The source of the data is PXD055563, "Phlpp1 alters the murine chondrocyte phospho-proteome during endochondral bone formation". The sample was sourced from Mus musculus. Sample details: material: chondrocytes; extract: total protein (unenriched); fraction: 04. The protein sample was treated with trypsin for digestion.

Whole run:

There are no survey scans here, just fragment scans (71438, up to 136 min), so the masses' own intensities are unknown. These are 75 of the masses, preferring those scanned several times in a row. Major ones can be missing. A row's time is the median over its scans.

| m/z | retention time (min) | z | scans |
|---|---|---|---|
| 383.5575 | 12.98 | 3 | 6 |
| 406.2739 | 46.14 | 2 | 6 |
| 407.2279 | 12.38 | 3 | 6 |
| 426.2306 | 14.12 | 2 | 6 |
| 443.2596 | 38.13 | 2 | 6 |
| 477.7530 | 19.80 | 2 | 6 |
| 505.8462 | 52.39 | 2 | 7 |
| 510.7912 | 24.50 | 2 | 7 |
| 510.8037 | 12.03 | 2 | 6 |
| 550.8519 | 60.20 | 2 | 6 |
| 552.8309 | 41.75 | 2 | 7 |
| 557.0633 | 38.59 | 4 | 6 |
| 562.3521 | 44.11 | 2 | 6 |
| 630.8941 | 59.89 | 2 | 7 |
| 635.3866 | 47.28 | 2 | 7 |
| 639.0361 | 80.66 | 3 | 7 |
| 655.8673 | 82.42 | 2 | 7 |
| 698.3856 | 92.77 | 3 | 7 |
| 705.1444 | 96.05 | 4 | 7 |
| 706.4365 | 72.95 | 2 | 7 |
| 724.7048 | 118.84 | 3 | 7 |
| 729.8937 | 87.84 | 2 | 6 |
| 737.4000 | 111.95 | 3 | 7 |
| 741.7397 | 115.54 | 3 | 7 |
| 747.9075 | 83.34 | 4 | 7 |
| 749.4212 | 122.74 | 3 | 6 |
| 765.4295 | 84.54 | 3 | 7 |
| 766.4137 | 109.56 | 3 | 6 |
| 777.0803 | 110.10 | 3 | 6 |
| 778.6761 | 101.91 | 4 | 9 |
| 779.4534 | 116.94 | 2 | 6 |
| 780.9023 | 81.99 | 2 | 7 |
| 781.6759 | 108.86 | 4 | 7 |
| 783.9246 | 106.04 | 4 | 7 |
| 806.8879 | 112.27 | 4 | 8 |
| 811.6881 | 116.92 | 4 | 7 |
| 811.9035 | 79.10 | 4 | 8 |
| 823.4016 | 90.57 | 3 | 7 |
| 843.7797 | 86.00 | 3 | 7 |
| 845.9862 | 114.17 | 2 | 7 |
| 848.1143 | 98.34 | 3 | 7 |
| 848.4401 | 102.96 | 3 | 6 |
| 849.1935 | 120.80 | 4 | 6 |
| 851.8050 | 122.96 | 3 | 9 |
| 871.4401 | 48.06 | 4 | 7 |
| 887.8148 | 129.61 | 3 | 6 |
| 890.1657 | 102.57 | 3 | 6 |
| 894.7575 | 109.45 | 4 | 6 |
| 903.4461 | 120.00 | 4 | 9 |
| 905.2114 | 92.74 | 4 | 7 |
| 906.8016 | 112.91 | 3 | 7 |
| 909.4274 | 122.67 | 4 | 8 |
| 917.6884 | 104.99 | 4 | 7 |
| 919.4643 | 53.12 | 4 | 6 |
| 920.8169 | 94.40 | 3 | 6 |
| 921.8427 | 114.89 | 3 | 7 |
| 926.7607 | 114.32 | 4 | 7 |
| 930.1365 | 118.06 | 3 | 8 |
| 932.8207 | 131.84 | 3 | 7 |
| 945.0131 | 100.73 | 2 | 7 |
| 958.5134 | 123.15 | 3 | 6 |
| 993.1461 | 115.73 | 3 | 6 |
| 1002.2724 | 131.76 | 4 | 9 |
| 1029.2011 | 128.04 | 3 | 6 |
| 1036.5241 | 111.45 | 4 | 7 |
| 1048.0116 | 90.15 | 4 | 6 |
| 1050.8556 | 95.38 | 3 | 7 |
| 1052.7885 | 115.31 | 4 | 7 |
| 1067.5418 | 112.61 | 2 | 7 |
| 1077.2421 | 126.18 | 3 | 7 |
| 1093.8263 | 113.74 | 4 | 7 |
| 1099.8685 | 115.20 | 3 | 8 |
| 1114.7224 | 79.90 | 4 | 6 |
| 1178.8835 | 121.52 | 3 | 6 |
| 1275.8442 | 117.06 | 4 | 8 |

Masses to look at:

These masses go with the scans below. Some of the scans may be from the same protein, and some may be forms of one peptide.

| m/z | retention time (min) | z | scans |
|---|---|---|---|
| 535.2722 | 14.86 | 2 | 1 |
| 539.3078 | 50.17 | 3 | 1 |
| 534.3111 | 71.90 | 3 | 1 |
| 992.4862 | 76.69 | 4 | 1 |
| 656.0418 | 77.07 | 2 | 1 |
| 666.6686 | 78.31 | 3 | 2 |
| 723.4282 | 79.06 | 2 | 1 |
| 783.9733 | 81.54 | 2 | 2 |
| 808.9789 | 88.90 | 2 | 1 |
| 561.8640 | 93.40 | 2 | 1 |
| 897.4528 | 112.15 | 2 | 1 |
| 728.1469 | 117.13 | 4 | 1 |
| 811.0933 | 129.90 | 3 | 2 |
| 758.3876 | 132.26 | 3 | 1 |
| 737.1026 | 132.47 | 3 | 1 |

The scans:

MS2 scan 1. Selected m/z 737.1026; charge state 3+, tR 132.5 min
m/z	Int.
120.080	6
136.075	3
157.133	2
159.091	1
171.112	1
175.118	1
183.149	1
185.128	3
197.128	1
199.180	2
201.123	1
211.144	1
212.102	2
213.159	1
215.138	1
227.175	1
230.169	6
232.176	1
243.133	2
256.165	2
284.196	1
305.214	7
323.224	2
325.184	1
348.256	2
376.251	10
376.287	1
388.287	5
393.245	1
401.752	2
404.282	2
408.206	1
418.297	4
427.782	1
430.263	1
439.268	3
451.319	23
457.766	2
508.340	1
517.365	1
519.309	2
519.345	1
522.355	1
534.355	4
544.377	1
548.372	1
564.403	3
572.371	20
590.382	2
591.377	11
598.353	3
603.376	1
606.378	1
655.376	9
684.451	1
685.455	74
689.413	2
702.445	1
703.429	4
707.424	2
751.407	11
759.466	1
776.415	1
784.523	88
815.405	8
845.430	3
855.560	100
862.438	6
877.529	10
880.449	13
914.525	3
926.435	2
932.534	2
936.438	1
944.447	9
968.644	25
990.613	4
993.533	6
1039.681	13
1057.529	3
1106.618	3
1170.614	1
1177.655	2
Suggested sequence: [+304.2071]-APVLVALALIEC[+57.0215]GM[+15.9949]K[+304.2071] 99%
Protein: Protein tyrosine phosphatase type IVA 2 (Ptp4a2, O70274)
Peak labels: {"157.133": "AL-CO internal", "171.112": "VA internal", "185.128": "AL internal", "197.128": "PV internal", "199.180": "LI-CO internal", "213.159": "VL internal", "215.138": "IE-CO internal", "227.175": "LI internal", "243.133": "IE internal", "256.165": "ALA internal", "284.196": "LVA internal", "305.214": "intact tag", "348.256": "a1", "376.251": "b1", "408.206": "y4++", "451.319": "y1", "534.355": "y2-CH4SO", "544.377": "a3", "572.371": "b3", "591.377": "y3-CH4SO", "598.353": "y2", "655.376": "y3", "685.455": "b4", "751.407": "y4-CH4SO", "784.523": "b5", "815.405": "y4", "855.560": "b6", "880.449": "y5-CH4SO", "926.435": "y5-H2O", "944.447": "y5", "968.644": "b7", "993.533": "y6-CH4SO", "1039.681": "b8", "1057.529": "y6", "1106.618": "y7-CH4SO", "1170.614": "y7", "1177.655": "y8-CH4SO"}

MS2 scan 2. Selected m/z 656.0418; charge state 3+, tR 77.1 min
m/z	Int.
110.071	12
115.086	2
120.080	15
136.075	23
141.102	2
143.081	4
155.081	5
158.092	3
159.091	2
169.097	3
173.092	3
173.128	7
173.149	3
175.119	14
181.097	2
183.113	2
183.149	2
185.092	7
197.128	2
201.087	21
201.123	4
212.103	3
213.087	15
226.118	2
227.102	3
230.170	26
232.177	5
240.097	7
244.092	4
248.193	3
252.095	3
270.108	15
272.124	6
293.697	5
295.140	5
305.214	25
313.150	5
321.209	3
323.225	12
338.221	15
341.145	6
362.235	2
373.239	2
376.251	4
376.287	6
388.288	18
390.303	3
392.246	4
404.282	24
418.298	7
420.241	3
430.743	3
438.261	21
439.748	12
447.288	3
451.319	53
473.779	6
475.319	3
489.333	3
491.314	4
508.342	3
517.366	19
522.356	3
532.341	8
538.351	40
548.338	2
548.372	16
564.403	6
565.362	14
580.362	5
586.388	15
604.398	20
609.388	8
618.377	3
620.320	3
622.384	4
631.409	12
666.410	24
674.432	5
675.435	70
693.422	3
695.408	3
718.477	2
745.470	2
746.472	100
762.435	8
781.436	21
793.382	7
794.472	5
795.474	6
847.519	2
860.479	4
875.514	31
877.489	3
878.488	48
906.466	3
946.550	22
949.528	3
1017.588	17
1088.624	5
Suggested sequence: [+304.2071]-VLSAAEAAAPDGASK[+304.2071] 99%
Protein: N-alpha-acetyltransferase 30 (Naa30, Q8CES0)
Peak labels: {"115.086": "AA-CO internal", "141.102": "AP-CO internal", "143.081": "AA internal", "169.097": "AP internal", "173.092": "AE-CO internal", "173.128": "LS-CO internal", "183.113": "LS-H2O internal", "185.092": "PD-CO internal", "201.087": "AE internal", "201.123": "LS internal", "213.087": "PD internal", "244.092": "DGA internal", "270.108": "PDG internal", "272.124": "AAE internal", "305.214": "intact tag", "341.145": "APDG internal", "376.287": "a1", "404.282": "b1", "430.743": "y6-H2O++", "439.748": "y6++", "451.319": "y1", "517.366": "b2", "538.351": "y2", "586.388": "b3-H2O", "604.398": "b3", "609.388": "y3", "666.410": "y4", "675.435": "b4", "718.477": "a5", "746.472": "b5", "781.436": "y5", "847.519": "a6", "860.479": "y6-H2O", "875.514": "b6", "878.488": "y6", "946.550": "b7", "949.528": "y7", "1017.588": "b8", "1088.624": "b9"}

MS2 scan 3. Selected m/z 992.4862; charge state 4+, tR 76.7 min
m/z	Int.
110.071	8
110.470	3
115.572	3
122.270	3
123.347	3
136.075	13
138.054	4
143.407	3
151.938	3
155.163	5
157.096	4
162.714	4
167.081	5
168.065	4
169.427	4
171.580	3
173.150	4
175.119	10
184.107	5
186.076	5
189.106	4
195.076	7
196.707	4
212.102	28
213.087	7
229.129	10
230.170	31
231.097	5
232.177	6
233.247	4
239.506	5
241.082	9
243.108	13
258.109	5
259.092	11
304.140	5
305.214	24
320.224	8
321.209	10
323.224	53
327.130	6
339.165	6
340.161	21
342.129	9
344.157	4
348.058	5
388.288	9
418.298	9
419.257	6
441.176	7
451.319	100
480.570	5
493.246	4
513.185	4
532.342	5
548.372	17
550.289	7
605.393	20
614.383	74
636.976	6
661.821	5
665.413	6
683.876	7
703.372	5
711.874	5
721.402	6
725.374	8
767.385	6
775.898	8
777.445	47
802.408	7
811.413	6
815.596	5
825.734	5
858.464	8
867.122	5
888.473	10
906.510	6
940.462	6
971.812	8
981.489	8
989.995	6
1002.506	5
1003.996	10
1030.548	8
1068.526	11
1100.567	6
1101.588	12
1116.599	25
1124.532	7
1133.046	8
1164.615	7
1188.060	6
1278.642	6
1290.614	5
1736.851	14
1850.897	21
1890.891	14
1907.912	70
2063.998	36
Suggested sequence: [+304.2071]-Q[-17.0265]LNQTASAPNHTADNGVGAEEETLDPNQYYK[+304.2071] 10% or [+304.2071]-QLNQ[-17.0265]TASAPNHTADNGVGAEEETLDPNQYYK[+304.2071] 10% or [+304.2071]-QLN[-17.0265]QTASAPNHTADNGVGAEEETLDPNQYYK[+304.2071] 10%
The peaks do not settle the modification site.
Protein: Lysine--tRNA ligase (Kars1, Q99MN1), if the peptide is right
Peak labels (first sequence): {"110.071": "immonium H", "136.075": "immonium Y", "157.096": "GV internal", "184.107": "PN-CO internal", "212.102": "PN internal", "213.087": "DP internal", "231.097": "ET internal", "241.082": "EE-H2O internal", "243.108": "NQ internal", "258.109": "GAE internal", "259.092": "EE internal", "305.214": "intact tag", "327.130": "DPN internal", "340.161": "PNQ internal", "344.157": "NQT internal", "451.319": "y1", "550.289": "y6-NH3++", "614.383": "y2", "725.374": "b11++", "767.385": "b12-NH3++", "775.898": "b12++", "777.445": "y3", "802.408": "b13-H2O++", "811.413": "b13++", "888.473": "y4-NH3", "1003.996": "b17++", "1030.548": "b7", "1101.588": "b8", "1116.599": "y6", "1188.060": "b21-H2O++", "1736.851": "b14", "1850.897": "b15", "1890.891": "b16-NH3", "1907.912": "b16", "2063.998": "b18"}

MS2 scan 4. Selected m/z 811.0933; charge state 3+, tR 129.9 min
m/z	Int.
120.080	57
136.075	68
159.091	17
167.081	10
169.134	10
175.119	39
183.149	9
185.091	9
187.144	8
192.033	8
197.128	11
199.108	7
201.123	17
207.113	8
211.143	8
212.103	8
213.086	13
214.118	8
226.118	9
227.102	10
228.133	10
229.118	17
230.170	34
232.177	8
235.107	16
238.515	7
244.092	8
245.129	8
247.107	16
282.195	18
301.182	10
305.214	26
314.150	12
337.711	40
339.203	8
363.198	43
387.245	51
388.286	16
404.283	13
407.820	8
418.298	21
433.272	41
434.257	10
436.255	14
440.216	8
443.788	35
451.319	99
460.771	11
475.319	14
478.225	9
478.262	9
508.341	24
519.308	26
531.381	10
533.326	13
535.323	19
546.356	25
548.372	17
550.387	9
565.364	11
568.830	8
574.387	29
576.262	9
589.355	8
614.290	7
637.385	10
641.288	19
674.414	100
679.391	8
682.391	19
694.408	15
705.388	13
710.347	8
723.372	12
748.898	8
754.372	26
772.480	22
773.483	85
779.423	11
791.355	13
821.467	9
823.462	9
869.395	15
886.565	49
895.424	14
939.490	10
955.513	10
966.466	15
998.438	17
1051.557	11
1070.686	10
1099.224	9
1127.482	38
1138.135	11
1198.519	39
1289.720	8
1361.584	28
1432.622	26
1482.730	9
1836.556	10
Suggested sequence: [+304.2071]-QLQVLLAYAEEDIYDTSR 99%
Protein: Small subunit processome component 20 homolog (Utp20, Q5XG71)
Peak labels: {"136.075": "immonium Y", "175.119": "y1", "305.214": "intact tag", "363.198": "y3", "433.272": "b1", "478.225": "y4", "546.356": "b2", "641.288": "y5", "674.414": "b3", "754.372": "y6", "773.483": "b4", "869.395": "y7", "886.565": "b5", "998.438": "y8", "1070.686": "b7", "1127.482": "y9", "1198.519": "y10", "1361.584": "y11", "1432.622": "y12"}

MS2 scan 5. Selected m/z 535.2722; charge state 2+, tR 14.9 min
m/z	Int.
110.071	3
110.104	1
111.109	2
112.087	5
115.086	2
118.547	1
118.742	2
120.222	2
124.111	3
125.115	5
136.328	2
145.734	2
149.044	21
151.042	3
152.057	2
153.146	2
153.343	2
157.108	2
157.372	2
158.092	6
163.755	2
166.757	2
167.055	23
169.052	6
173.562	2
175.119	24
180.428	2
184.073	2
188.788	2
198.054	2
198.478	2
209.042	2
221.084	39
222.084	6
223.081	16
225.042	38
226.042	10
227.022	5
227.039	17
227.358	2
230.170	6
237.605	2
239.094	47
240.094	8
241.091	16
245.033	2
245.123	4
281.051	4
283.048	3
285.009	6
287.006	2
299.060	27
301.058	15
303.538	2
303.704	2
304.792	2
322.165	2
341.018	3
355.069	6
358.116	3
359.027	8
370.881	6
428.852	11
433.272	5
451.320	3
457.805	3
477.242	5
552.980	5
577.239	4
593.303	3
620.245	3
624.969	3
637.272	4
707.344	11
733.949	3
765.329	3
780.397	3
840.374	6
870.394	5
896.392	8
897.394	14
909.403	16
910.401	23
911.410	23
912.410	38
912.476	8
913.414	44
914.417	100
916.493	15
Suggested sequence: [+304.2071]-QC[+57.0215]GGTSR 90%
Protein: Amine oxidase [flavin-containing] A (Maoa, Q64133)
Peak labels: {"112.087": "immonium R-NH3", "157.108": "y1-H2O", "158.092": "y1-NH3", "175.119": "y1", "245.123": "y2-NH3", "433.272": "b1", "477.242": "y5", "593.303": "b2", "620.245": "y6-NH3", "637.272": "y6", "707.344": "b4"}

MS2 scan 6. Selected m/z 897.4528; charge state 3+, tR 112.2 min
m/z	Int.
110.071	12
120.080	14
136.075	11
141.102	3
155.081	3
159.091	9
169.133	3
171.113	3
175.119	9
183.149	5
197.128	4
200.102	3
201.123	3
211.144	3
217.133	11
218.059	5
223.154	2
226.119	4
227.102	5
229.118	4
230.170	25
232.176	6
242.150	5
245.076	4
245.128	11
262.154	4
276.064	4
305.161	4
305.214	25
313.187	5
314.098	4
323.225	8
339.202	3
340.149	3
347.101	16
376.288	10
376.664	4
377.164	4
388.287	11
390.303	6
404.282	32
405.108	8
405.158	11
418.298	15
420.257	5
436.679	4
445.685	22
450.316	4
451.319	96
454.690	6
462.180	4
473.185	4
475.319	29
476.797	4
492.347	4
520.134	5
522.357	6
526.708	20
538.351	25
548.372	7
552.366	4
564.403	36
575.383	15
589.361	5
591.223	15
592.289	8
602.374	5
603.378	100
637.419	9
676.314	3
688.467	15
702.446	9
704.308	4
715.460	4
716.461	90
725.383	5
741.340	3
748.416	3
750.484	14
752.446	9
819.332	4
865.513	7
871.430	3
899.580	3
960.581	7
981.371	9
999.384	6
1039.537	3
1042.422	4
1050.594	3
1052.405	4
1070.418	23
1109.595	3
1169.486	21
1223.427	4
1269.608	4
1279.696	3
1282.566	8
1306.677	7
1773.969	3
Suggested sequence: [+304.2071]-DGDC[+57.0215]C[+57.0215]SAVIQAVEDLDVSK[+304.2071] via the M+1 peak 99%
Protein: Small subunit processome component 20 homolog (Utp20, Q5XG71)
Peak labels: {"305.214": "intact tag", "313.187": "IQA internal", "451.319": "y1", "473.185": "EDLD internal", "538.351": "y2", "592.289": "b3", "637.419": "y3", "752.446": "y4", "981.371": "b6-H2O", "999.384": "b6", "1042.422": "a7", "1052.405": "b7-H2O", "1070.418": "b7", "1109.595": "y7", "1169.486": "b8", "1279.696": "y9", "1282.566": "b9"}

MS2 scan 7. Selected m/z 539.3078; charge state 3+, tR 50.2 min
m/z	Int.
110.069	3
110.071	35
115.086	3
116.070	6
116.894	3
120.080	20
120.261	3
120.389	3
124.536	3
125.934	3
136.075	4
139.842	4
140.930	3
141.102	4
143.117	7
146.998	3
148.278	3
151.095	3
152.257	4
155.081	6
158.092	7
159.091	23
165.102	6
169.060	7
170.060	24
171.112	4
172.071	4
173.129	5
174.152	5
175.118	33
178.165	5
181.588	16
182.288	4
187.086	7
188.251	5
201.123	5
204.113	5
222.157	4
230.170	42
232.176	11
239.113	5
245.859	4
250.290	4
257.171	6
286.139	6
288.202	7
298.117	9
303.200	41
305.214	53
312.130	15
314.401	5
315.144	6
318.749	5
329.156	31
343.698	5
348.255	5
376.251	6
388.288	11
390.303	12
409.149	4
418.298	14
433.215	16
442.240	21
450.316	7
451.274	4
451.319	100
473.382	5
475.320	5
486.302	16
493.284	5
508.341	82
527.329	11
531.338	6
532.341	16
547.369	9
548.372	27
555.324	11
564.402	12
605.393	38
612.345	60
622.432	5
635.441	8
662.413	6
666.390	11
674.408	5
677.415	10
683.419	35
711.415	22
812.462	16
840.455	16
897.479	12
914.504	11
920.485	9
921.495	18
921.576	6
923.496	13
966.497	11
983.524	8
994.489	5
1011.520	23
Suggested sequence: RGDIIGVEGNPGK[+304.2071] 99%
Protein: Lysine--tRNA ligase (Kars1, Q99MN1)
Peak labels: {"286.139": "GDI internal", "303.200": "y3++", "305.214": "intact tag", "312.130": "b3-NH3", "329.156": "b3", "442.240": "b4", "451.319": "y1", "508.341": "y2", "527.329": "a5", "555.324": "b5", "605.393": "y3", "612.345": "b6", "683.419": "a7", "711.415": "b7", "812.462": "a8", "840.455": "b8", "897.479": "b9", "983.524": "a10", "994.489": "b10-NH3", "1011.520": "b10"}

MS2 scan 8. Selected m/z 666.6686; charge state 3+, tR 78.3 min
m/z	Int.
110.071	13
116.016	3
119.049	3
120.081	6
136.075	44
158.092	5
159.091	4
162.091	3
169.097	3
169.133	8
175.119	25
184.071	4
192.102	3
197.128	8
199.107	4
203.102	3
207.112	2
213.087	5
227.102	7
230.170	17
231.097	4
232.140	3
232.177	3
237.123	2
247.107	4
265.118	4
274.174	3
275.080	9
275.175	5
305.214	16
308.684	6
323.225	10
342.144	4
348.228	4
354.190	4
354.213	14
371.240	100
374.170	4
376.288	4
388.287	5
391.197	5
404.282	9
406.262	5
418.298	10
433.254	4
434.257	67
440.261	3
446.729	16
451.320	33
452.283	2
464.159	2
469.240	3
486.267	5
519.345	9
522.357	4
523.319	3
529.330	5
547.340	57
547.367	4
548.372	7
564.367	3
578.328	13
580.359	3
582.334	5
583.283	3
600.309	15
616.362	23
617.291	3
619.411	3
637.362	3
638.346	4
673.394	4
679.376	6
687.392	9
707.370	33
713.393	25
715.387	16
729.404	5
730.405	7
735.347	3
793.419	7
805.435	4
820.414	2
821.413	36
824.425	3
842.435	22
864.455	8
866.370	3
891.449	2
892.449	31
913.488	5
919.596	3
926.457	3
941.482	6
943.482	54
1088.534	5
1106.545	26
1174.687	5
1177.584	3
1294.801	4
Suggested sequence: [+304.2071]-EIC[+57.0215]NAYTELNDPVR 99%
Protein: Lysine--tRNA ligase (Kars1, Q99MN1)
Peak labels: {"136.075": "immonium Y", "158.092": "y1-NH3", "169.133": "PV-CO internal", "175.119": "y1", "197.128": "PV internal", "203.102": "TE-CO internal", "213.087": "DP internal", "231.097": "TE internal", "237.123": "YT-CO internal", "247.107": "YT-H2O internal", "265.118": "YT internal", "275.080": "C[+57.0215]N internal", "305.214": "intact tag", "354.213": "y3-NH3", "371.240": "y3", "406.262": "a1", "434.257": "b1", "469.240": "y4-NH3", "486.267": "y4", "519.345": "a2", "529.330": "b2-H2O", "547.340": "b2", "583.283": "y5-NH3", "600.309": "y5", "679.376": "a3", "707.370": "b3", "713.393": "y6", "793.419": "a4", "821.413": "b4", "824.425": "y7-H2O", "842.435": "y7", "864.455": "a5", "892.449": "b5", "926.457": "y8-NH3", "943.482": "y8", "1088.534": "y9-H2O", "1106.545": "y9", "1177.584": "y10"}

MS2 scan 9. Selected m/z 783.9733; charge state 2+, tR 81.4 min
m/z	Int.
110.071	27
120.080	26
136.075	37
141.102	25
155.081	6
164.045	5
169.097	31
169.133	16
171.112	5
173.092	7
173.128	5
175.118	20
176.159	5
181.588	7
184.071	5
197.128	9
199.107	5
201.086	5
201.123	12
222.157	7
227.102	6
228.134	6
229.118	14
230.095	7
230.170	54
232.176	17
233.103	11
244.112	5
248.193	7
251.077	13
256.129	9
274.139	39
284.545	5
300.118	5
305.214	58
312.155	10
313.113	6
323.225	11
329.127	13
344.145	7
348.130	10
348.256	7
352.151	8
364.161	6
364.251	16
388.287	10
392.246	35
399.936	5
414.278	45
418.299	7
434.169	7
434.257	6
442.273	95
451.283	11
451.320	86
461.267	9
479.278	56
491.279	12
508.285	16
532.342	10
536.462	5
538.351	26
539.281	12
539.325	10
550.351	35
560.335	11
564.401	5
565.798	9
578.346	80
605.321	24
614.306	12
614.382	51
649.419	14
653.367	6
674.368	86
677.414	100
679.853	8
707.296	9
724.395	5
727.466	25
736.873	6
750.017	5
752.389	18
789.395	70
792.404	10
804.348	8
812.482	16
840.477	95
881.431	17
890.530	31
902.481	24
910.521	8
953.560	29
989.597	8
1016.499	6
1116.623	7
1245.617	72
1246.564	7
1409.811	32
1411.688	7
Suggested sequence: [+304.2071]-SSVVYIYK[+304.2071] 99%
Protein: Small subunit processome component 20 homolog (Utp20, Q5XG71)
Peak labels: {"136.075": "immonium Y", "305.214": "intact tag", "364.251": "a1", "392.246": "b1", "451.283": "a2", "451.320": "y1", "461.267": "b2-H2O", "479.278": "b2", "550.351": "a3", "560.335": "b3-H2O", "578.346": "b3", "614.382": "y2", "649.419": "a4", "677.414": "b4", "727.466": "y3", "812.482": "a5", "840.477": "b5", "890.530": "y4", "953.560": "b6", "989.597": "y5", "1116.623": "b7"}
Likely co-fragmented peptide: [+304.2071]-ADNFEYSDPVDGSISK[+304.2071] (3+, m/z 784.73): b2 491.279, y2 538.351, b3 605.321, b4 752.389, b5 881.431, y6 910.521

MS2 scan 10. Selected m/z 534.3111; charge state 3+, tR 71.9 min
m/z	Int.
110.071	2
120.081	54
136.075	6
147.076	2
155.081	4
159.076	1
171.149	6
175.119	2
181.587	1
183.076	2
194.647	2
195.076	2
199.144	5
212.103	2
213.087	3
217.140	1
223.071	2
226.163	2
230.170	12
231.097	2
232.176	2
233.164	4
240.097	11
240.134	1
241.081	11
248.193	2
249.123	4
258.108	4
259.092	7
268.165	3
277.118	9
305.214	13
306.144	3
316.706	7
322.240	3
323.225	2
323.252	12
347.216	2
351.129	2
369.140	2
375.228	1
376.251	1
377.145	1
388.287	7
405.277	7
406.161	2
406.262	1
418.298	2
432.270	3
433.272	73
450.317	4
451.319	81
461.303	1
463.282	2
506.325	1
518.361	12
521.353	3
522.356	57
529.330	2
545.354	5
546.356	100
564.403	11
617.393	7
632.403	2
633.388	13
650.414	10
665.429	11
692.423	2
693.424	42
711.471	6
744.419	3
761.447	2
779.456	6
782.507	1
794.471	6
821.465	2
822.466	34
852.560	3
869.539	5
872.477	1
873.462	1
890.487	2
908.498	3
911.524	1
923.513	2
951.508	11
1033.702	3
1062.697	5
Suggested sequence: [+304.2071]-QLFEEQAK[+304.2071] 99%
Protein: Lysine--tRNA ligase (Kars1, Q99MN1)
Peak labels: {"120.081": "immonium F", "226.163": "y1++", "231.097": "EE-CO internal", "240.097": "EQ-H2O internal", "241.081": "EE-H2O internal", "249.123": "FE-CO internal", "258.108": "EQ internal", "259.092": "EE internal", "277.118": "FE internal", "305.214": "intact tag", "405.277": "a1", "406.161": "FEE internal", "433.272": "b1", "451.319": "y1", "518.361": "a2", "522.356": "y2", "529.330": "b2-NH3", "546.356": "b2", "632.403": "y3-H2O", "633.388": "y3-NH3", "650.414": "y3", "665.429": "a3", "693.424": "b3", "761.447": "y4-H2O", "779.456": "y4", "794.471": "a4", "822.466": "b4", "890.487": "y5-H2O", "908.498": "y5", "923.513": "a5", "951.508": "b5"}

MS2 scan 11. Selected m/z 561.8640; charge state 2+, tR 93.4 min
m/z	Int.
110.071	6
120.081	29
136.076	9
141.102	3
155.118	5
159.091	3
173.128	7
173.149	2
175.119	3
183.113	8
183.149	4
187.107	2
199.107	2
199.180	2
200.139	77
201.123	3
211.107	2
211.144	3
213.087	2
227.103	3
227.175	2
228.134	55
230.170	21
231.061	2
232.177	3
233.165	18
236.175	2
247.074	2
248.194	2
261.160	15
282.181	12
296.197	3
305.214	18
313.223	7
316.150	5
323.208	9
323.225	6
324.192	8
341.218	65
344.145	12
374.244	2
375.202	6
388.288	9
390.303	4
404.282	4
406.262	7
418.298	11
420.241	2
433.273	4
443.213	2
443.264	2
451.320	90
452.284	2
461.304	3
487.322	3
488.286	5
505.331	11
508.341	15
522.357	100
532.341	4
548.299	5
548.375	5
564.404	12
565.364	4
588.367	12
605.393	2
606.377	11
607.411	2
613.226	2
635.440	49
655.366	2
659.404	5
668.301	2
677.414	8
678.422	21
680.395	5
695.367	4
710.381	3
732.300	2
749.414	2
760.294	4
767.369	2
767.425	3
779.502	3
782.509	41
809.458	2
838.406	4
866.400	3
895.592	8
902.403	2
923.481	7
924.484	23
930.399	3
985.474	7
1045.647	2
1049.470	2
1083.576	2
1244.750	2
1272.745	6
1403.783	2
Suggested sequence: NLLFIAK[+304.2071] 95%
Protein: Small subunit processome component 20 homolog (Utp20, Q5XG71)
Peak labels: {"120.081": "immonium F", "199.180": "LL-CO internal", "200.139": "a2", "211.107": "b2-NH3", "227.175": "LL internal", "228.134": "b2", "233.165": "LF-CO internal", "261.160": "LF internal", "305.214": "intact tag", "313.223": "a3", "323.208": "b3-H2O", "324.192": "b3-NH3", "341.218": "b3", "374.244": "LLF internal", "451.320": "y1", "488.286": "b4", "505.331": "y2-NH3", "522.357": "y2", "635.440": "y3", "782.509": "y4", "895.592": "y5"}

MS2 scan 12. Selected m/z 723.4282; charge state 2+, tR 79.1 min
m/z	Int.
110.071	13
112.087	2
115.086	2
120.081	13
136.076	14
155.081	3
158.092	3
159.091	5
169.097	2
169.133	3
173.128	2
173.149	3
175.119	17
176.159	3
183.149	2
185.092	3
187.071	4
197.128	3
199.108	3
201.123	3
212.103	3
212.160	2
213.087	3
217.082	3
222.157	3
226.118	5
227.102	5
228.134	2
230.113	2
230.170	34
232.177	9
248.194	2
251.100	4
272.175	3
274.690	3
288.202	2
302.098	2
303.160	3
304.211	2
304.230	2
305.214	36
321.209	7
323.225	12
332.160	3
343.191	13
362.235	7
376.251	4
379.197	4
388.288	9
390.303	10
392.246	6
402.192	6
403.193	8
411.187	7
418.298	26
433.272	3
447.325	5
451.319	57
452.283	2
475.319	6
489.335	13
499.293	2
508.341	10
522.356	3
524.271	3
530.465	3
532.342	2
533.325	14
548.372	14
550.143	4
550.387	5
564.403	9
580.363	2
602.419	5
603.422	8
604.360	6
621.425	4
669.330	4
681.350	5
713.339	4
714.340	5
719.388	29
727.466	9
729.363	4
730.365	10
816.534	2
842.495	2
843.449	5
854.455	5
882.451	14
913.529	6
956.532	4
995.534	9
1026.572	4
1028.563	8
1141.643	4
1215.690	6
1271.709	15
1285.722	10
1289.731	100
Suggested sequence: [+304.2071]-LDADYIK[+304.2071] 99%
Protein: SEC14-like protein 1 (Sec14l1, A8Y5H7)
Peak labels: {"136.076": "immonium Y", "302.098": "DAD internal", "305.214": "intact tag", "390.303": "a1", "418.298": "b1", "451.319": "y1", "533.325": "b2", "564.403": "y2", "604.360": "b3", "719.388": "b4", "727.466": "y3", "842.495": "y4", "854.455": "a5", "882.451": "b5", "913.529": "y5", "995.534": "b6", "1028.563": "y6"}

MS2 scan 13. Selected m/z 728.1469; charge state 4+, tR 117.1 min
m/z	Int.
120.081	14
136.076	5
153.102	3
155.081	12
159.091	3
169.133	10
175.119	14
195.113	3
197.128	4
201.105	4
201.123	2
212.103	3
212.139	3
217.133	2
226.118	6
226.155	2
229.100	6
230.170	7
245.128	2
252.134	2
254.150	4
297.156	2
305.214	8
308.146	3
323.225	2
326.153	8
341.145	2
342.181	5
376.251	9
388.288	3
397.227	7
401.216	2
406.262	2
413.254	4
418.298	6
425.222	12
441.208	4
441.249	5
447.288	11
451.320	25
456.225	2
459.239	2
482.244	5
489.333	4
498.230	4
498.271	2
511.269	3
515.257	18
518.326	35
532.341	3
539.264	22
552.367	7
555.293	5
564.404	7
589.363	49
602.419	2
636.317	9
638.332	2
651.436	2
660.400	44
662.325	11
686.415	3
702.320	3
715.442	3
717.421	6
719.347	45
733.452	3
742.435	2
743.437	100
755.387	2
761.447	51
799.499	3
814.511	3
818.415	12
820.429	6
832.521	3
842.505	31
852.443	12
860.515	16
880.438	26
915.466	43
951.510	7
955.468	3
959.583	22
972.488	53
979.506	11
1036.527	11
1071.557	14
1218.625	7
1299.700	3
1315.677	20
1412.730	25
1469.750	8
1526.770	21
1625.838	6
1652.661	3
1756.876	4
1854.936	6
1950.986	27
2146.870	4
Suggested sequence: [+304.2071]-AAAAATVVPPMVGGPPFVGPVGFGPADR 99%
Protein: RNA-binding protein 42 (Rbm42, Q91V81)
Peak labels: {"120.081": "immonium F", "155.081": "GP internal", "169.133": "VP-CO internal", "175.119": "y1", "195.113": "PP internal", "197.128": "VP internal", "201.105": "PM-CO internal", "201.123": "TV internal", "212.103": "GGP internal", "217.133": "PF-CO internal", "226.118": "GPA internal", "229.100": "PM internal", "245.128": "PF internal", "252.134": "GPP internal", "254.150": "VGP internal", "305.214": "intact tag", "326.153": "PPM internal", "341.145": "GPAD internal", "342.181": "PPF internal", "376.251": "b1", "401.216": "PFVG internal", "425.222": "VPPM internal", "441.208": "y4-NH3", "441.249": "PPFV internal", "447.288": "b2", "482.244": "PPMVG internal", "498.230": "y5-NH3", "498.271": "PPFVG internal", "515.257": "y5", "518.326": "b3", "539.264": "PPMVGG internal", "555.293": "PVGFGP internal", "589.363": "b4", "660.400": "b5", "662.325": "y6", "702.320": "y7-NH3", "719.347": "y7", "733.452": "a6", "743.437": "b6-H2O", "761.447": "b6", "818.415": "y8", "832.521": "a7", "842.505": "b7-H2O", "860.515": "b7", "915.466": "y9", "955.468": "y10-NH3", "959.583": "b8", "972.488": "y10", "1071.557": "y11", "1218.625": "y12", "1315.677": "y13", "1412.730": "y14", "1469.750": "y15", "1526.770": "y16", "1625.838": "y17", "1756.876": "y18", "1950.986": "y20"}

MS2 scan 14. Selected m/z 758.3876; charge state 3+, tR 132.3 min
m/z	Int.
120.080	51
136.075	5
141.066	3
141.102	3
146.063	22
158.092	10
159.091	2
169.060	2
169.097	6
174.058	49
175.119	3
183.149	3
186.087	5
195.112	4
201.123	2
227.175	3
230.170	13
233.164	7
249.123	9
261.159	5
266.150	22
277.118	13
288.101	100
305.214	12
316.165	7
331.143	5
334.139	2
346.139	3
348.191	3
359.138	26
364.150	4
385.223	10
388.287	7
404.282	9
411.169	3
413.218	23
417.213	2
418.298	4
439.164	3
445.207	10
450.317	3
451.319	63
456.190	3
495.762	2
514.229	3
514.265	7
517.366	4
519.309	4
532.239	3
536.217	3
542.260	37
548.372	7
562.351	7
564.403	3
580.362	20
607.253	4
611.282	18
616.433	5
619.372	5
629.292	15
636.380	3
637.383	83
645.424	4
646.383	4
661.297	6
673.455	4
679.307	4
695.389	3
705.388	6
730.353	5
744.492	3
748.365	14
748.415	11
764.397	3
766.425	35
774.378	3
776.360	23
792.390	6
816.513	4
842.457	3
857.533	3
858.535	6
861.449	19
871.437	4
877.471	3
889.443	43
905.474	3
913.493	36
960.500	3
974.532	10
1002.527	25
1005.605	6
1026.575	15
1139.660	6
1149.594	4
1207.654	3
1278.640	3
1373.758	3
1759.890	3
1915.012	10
Suggested sequence: [+42.0106]-MNAPPAFESFLLFEGEK[+304.2071] 99%
Protein: DNA-directed RNA polymerase II subunit RPB11 (Polr2j, O08740)
Peak labels: {"120.080": "immonium F", "141.102": "AP-CO internal", "146.063": "a1", "158.092": "NA-CO internal", "169.097": "AP internal", "174.058": "b1", "186.087": "NA internal", "195.112": "PP internal", "227.175": "LL internal", "233.164": "FL-CO internal", "249.123": "FE-CO internal", "261.159": "FL internal", "266.150": "APP internal", "277.118": "FE internal", "288.101": "b2", "305.214": "intact tag", "316.165": "PAF internal", "331.143": "a3", "334.139": "FEG internal", "346.139": "FES-H2O internal", "348.191": "SFL internal", "359.138": "b3", "364.150": "FES internal", "413.218": "PPAF internal", "439.164": "b4-NH3", "445.207": "PAFE internal", "451.319": "y1", "456.190": "b4", "532.239": "PAFES internal", "536.217": "b5-NH3", "542.260": "PPAFE internal", "562.351": "y2-H2O", "580.362": "y2", "607.253": "b6-NH3", "619.372": "y3-H2O", "629.292": "PPAFES internal", "637.383": "y3", "679.307": "PAFESF internal", "748.415": "y4-H2O", "766.425": "y4", "913.493": "y5", "1026.575": "y6", "1139.660": "y7", "1373.758": "y9", "1915.012": "y14"}
Likely co-fragmented peptide: [+304.2071]-VLVGANFEEVAFDEK[+304.2071] (3+, m/z 759.09): b2 517.366, b3 616.433, b4 673.455, y3 695.389, b5 744.492, y4 842.457, b6 858.535, b7 1005.605

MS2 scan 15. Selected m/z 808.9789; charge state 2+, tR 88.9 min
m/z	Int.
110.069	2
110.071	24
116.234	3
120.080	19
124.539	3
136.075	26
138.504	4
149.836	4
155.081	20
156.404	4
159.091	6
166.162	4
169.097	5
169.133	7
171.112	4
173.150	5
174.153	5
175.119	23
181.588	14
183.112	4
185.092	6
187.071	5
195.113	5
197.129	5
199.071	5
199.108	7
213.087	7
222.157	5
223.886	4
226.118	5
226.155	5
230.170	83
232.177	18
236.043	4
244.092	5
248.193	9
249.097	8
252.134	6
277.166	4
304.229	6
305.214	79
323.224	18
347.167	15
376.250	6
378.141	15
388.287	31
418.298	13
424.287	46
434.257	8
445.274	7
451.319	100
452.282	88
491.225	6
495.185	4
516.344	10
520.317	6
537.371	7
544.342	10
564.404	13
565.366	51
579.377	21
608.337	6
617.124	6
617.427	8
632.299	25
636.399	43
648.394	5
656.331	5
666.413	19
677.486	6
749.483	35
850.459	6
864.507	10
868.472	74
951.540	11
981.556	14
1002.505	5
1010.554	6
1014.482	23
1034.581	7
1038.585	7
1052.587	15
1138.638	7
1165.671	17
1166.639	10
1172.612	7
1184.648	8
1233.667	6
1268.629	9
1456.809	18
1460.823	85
Suggested sequence: [+304.2071]-FLTSDLGQK[+304.2071] 99%
Protein: Small subunit processome component 20 homolog (Utp20, Q5XG71)
Peak labels: {"120.080": "immonium F", "171.112": "LG internal", "305.214": "intact tag", "424.287": "a1", "451.319": "y1", "452.282": "b1", "537.371": "a2", "565.366": "b2", "579.377": "y2", "636.399": "y3", "666.413": "b3", "749.483": "y4", "850.459": "b5-H2O", "864.507": "y5", "868.472": "b5", "951.540": "y6", "981.556": "b6", "1034.581": "y7-H2O", "1038.585": "b7", "1052.587": "y7", "1138.638": "a8", "1165.671": "y8", "1166.639": "b8"}

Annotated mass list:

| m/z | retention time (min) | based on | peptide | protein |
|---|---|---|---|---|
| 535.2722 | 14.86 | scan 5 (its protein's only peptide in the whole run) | [+304.2071]-QC[+57.0215]GGTSR | Maoa (rests on one peptide) |
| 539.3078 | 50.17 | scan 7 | RGDIIGVEGNPGK[+304.2071] | Kars1 |
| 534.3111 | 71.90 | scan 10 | [+304.2071]-QLFEEQAK[+304.2071] | Kars1 |
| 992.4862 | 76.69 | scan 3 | [+304.2071]-Q[-17.0265]LNQTASAPNHTADNGVGAEEETLDPNQYYK[+304.2071] (only a guess) | Kars1, if the peptide is right |
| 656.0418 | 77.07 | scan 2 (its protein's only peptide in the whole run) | [+304.2071]-VLSAAEAAAPDGASK[+304.2071] | Naa30 (rests on one peptide) |
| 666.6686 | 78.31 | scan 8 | [+304.2071]-EIC[+57.0215]NAYTELNDPVR | Kars1 |
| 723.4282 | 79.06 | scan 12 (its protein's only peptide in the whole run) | [+304.2071]-LDADYIK[+304.2071] | Sec14l1 (rests on one peptide) |
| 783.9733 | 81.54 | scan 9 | [+304.2071]-SSVVYIYK[+304.2071] | Utp20 |
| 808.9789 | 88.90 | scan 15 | [+304.2071]-FLTSDLGQK[+304.2071] | Utp20 |
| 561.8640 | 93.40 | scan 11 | NLLFIAK[+304.2071] | Utp20 |
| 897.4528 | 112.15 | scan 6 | [+304.2071]-DGDC[+57.0215]C[+57.0215]SAVIQAVEDLDVSK[+304.2071] via the M+1 peak | Utp20 |
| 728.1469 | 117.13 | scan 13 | [+304.2071]-AAAAATVVPPMVGGPPFVGPVGFGPADR | Rbm42 |
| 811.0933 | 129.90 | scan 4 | [+304.2071]-QLQVLLAYAEEDIYDTSR | Utp20 |
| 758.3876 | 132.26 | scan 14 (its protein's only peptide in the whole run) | [+42.0106]-MNAPPAFESFLLFEGEK[+304.2071] | Polr2j (rests on one peptide) |
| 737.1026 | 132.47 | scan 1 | [+304.2071]-APVLVALALIEC[+57.0215]GM[+15.9949]K[+304.2071] | Ptp4a2 |

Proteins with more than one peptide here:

- Scans 4, 6, 9, 11 and 15: 5 peptides of Small subunit processome component 20 homolog (Utp20, Q5XG71). These scans cover residues 279-286, 1070-1088, 2203-2220, 2520-2528 and 2556-2562 of its 2788 residues.
- Scans 7, 8 and 10: 3 peptides of Lysine--tRNA ligase (Kars1, Q99MN1). These scans cover residues 176-188, 492-505 and 508-515 of its 595 residues. Scan 3 may belong here too.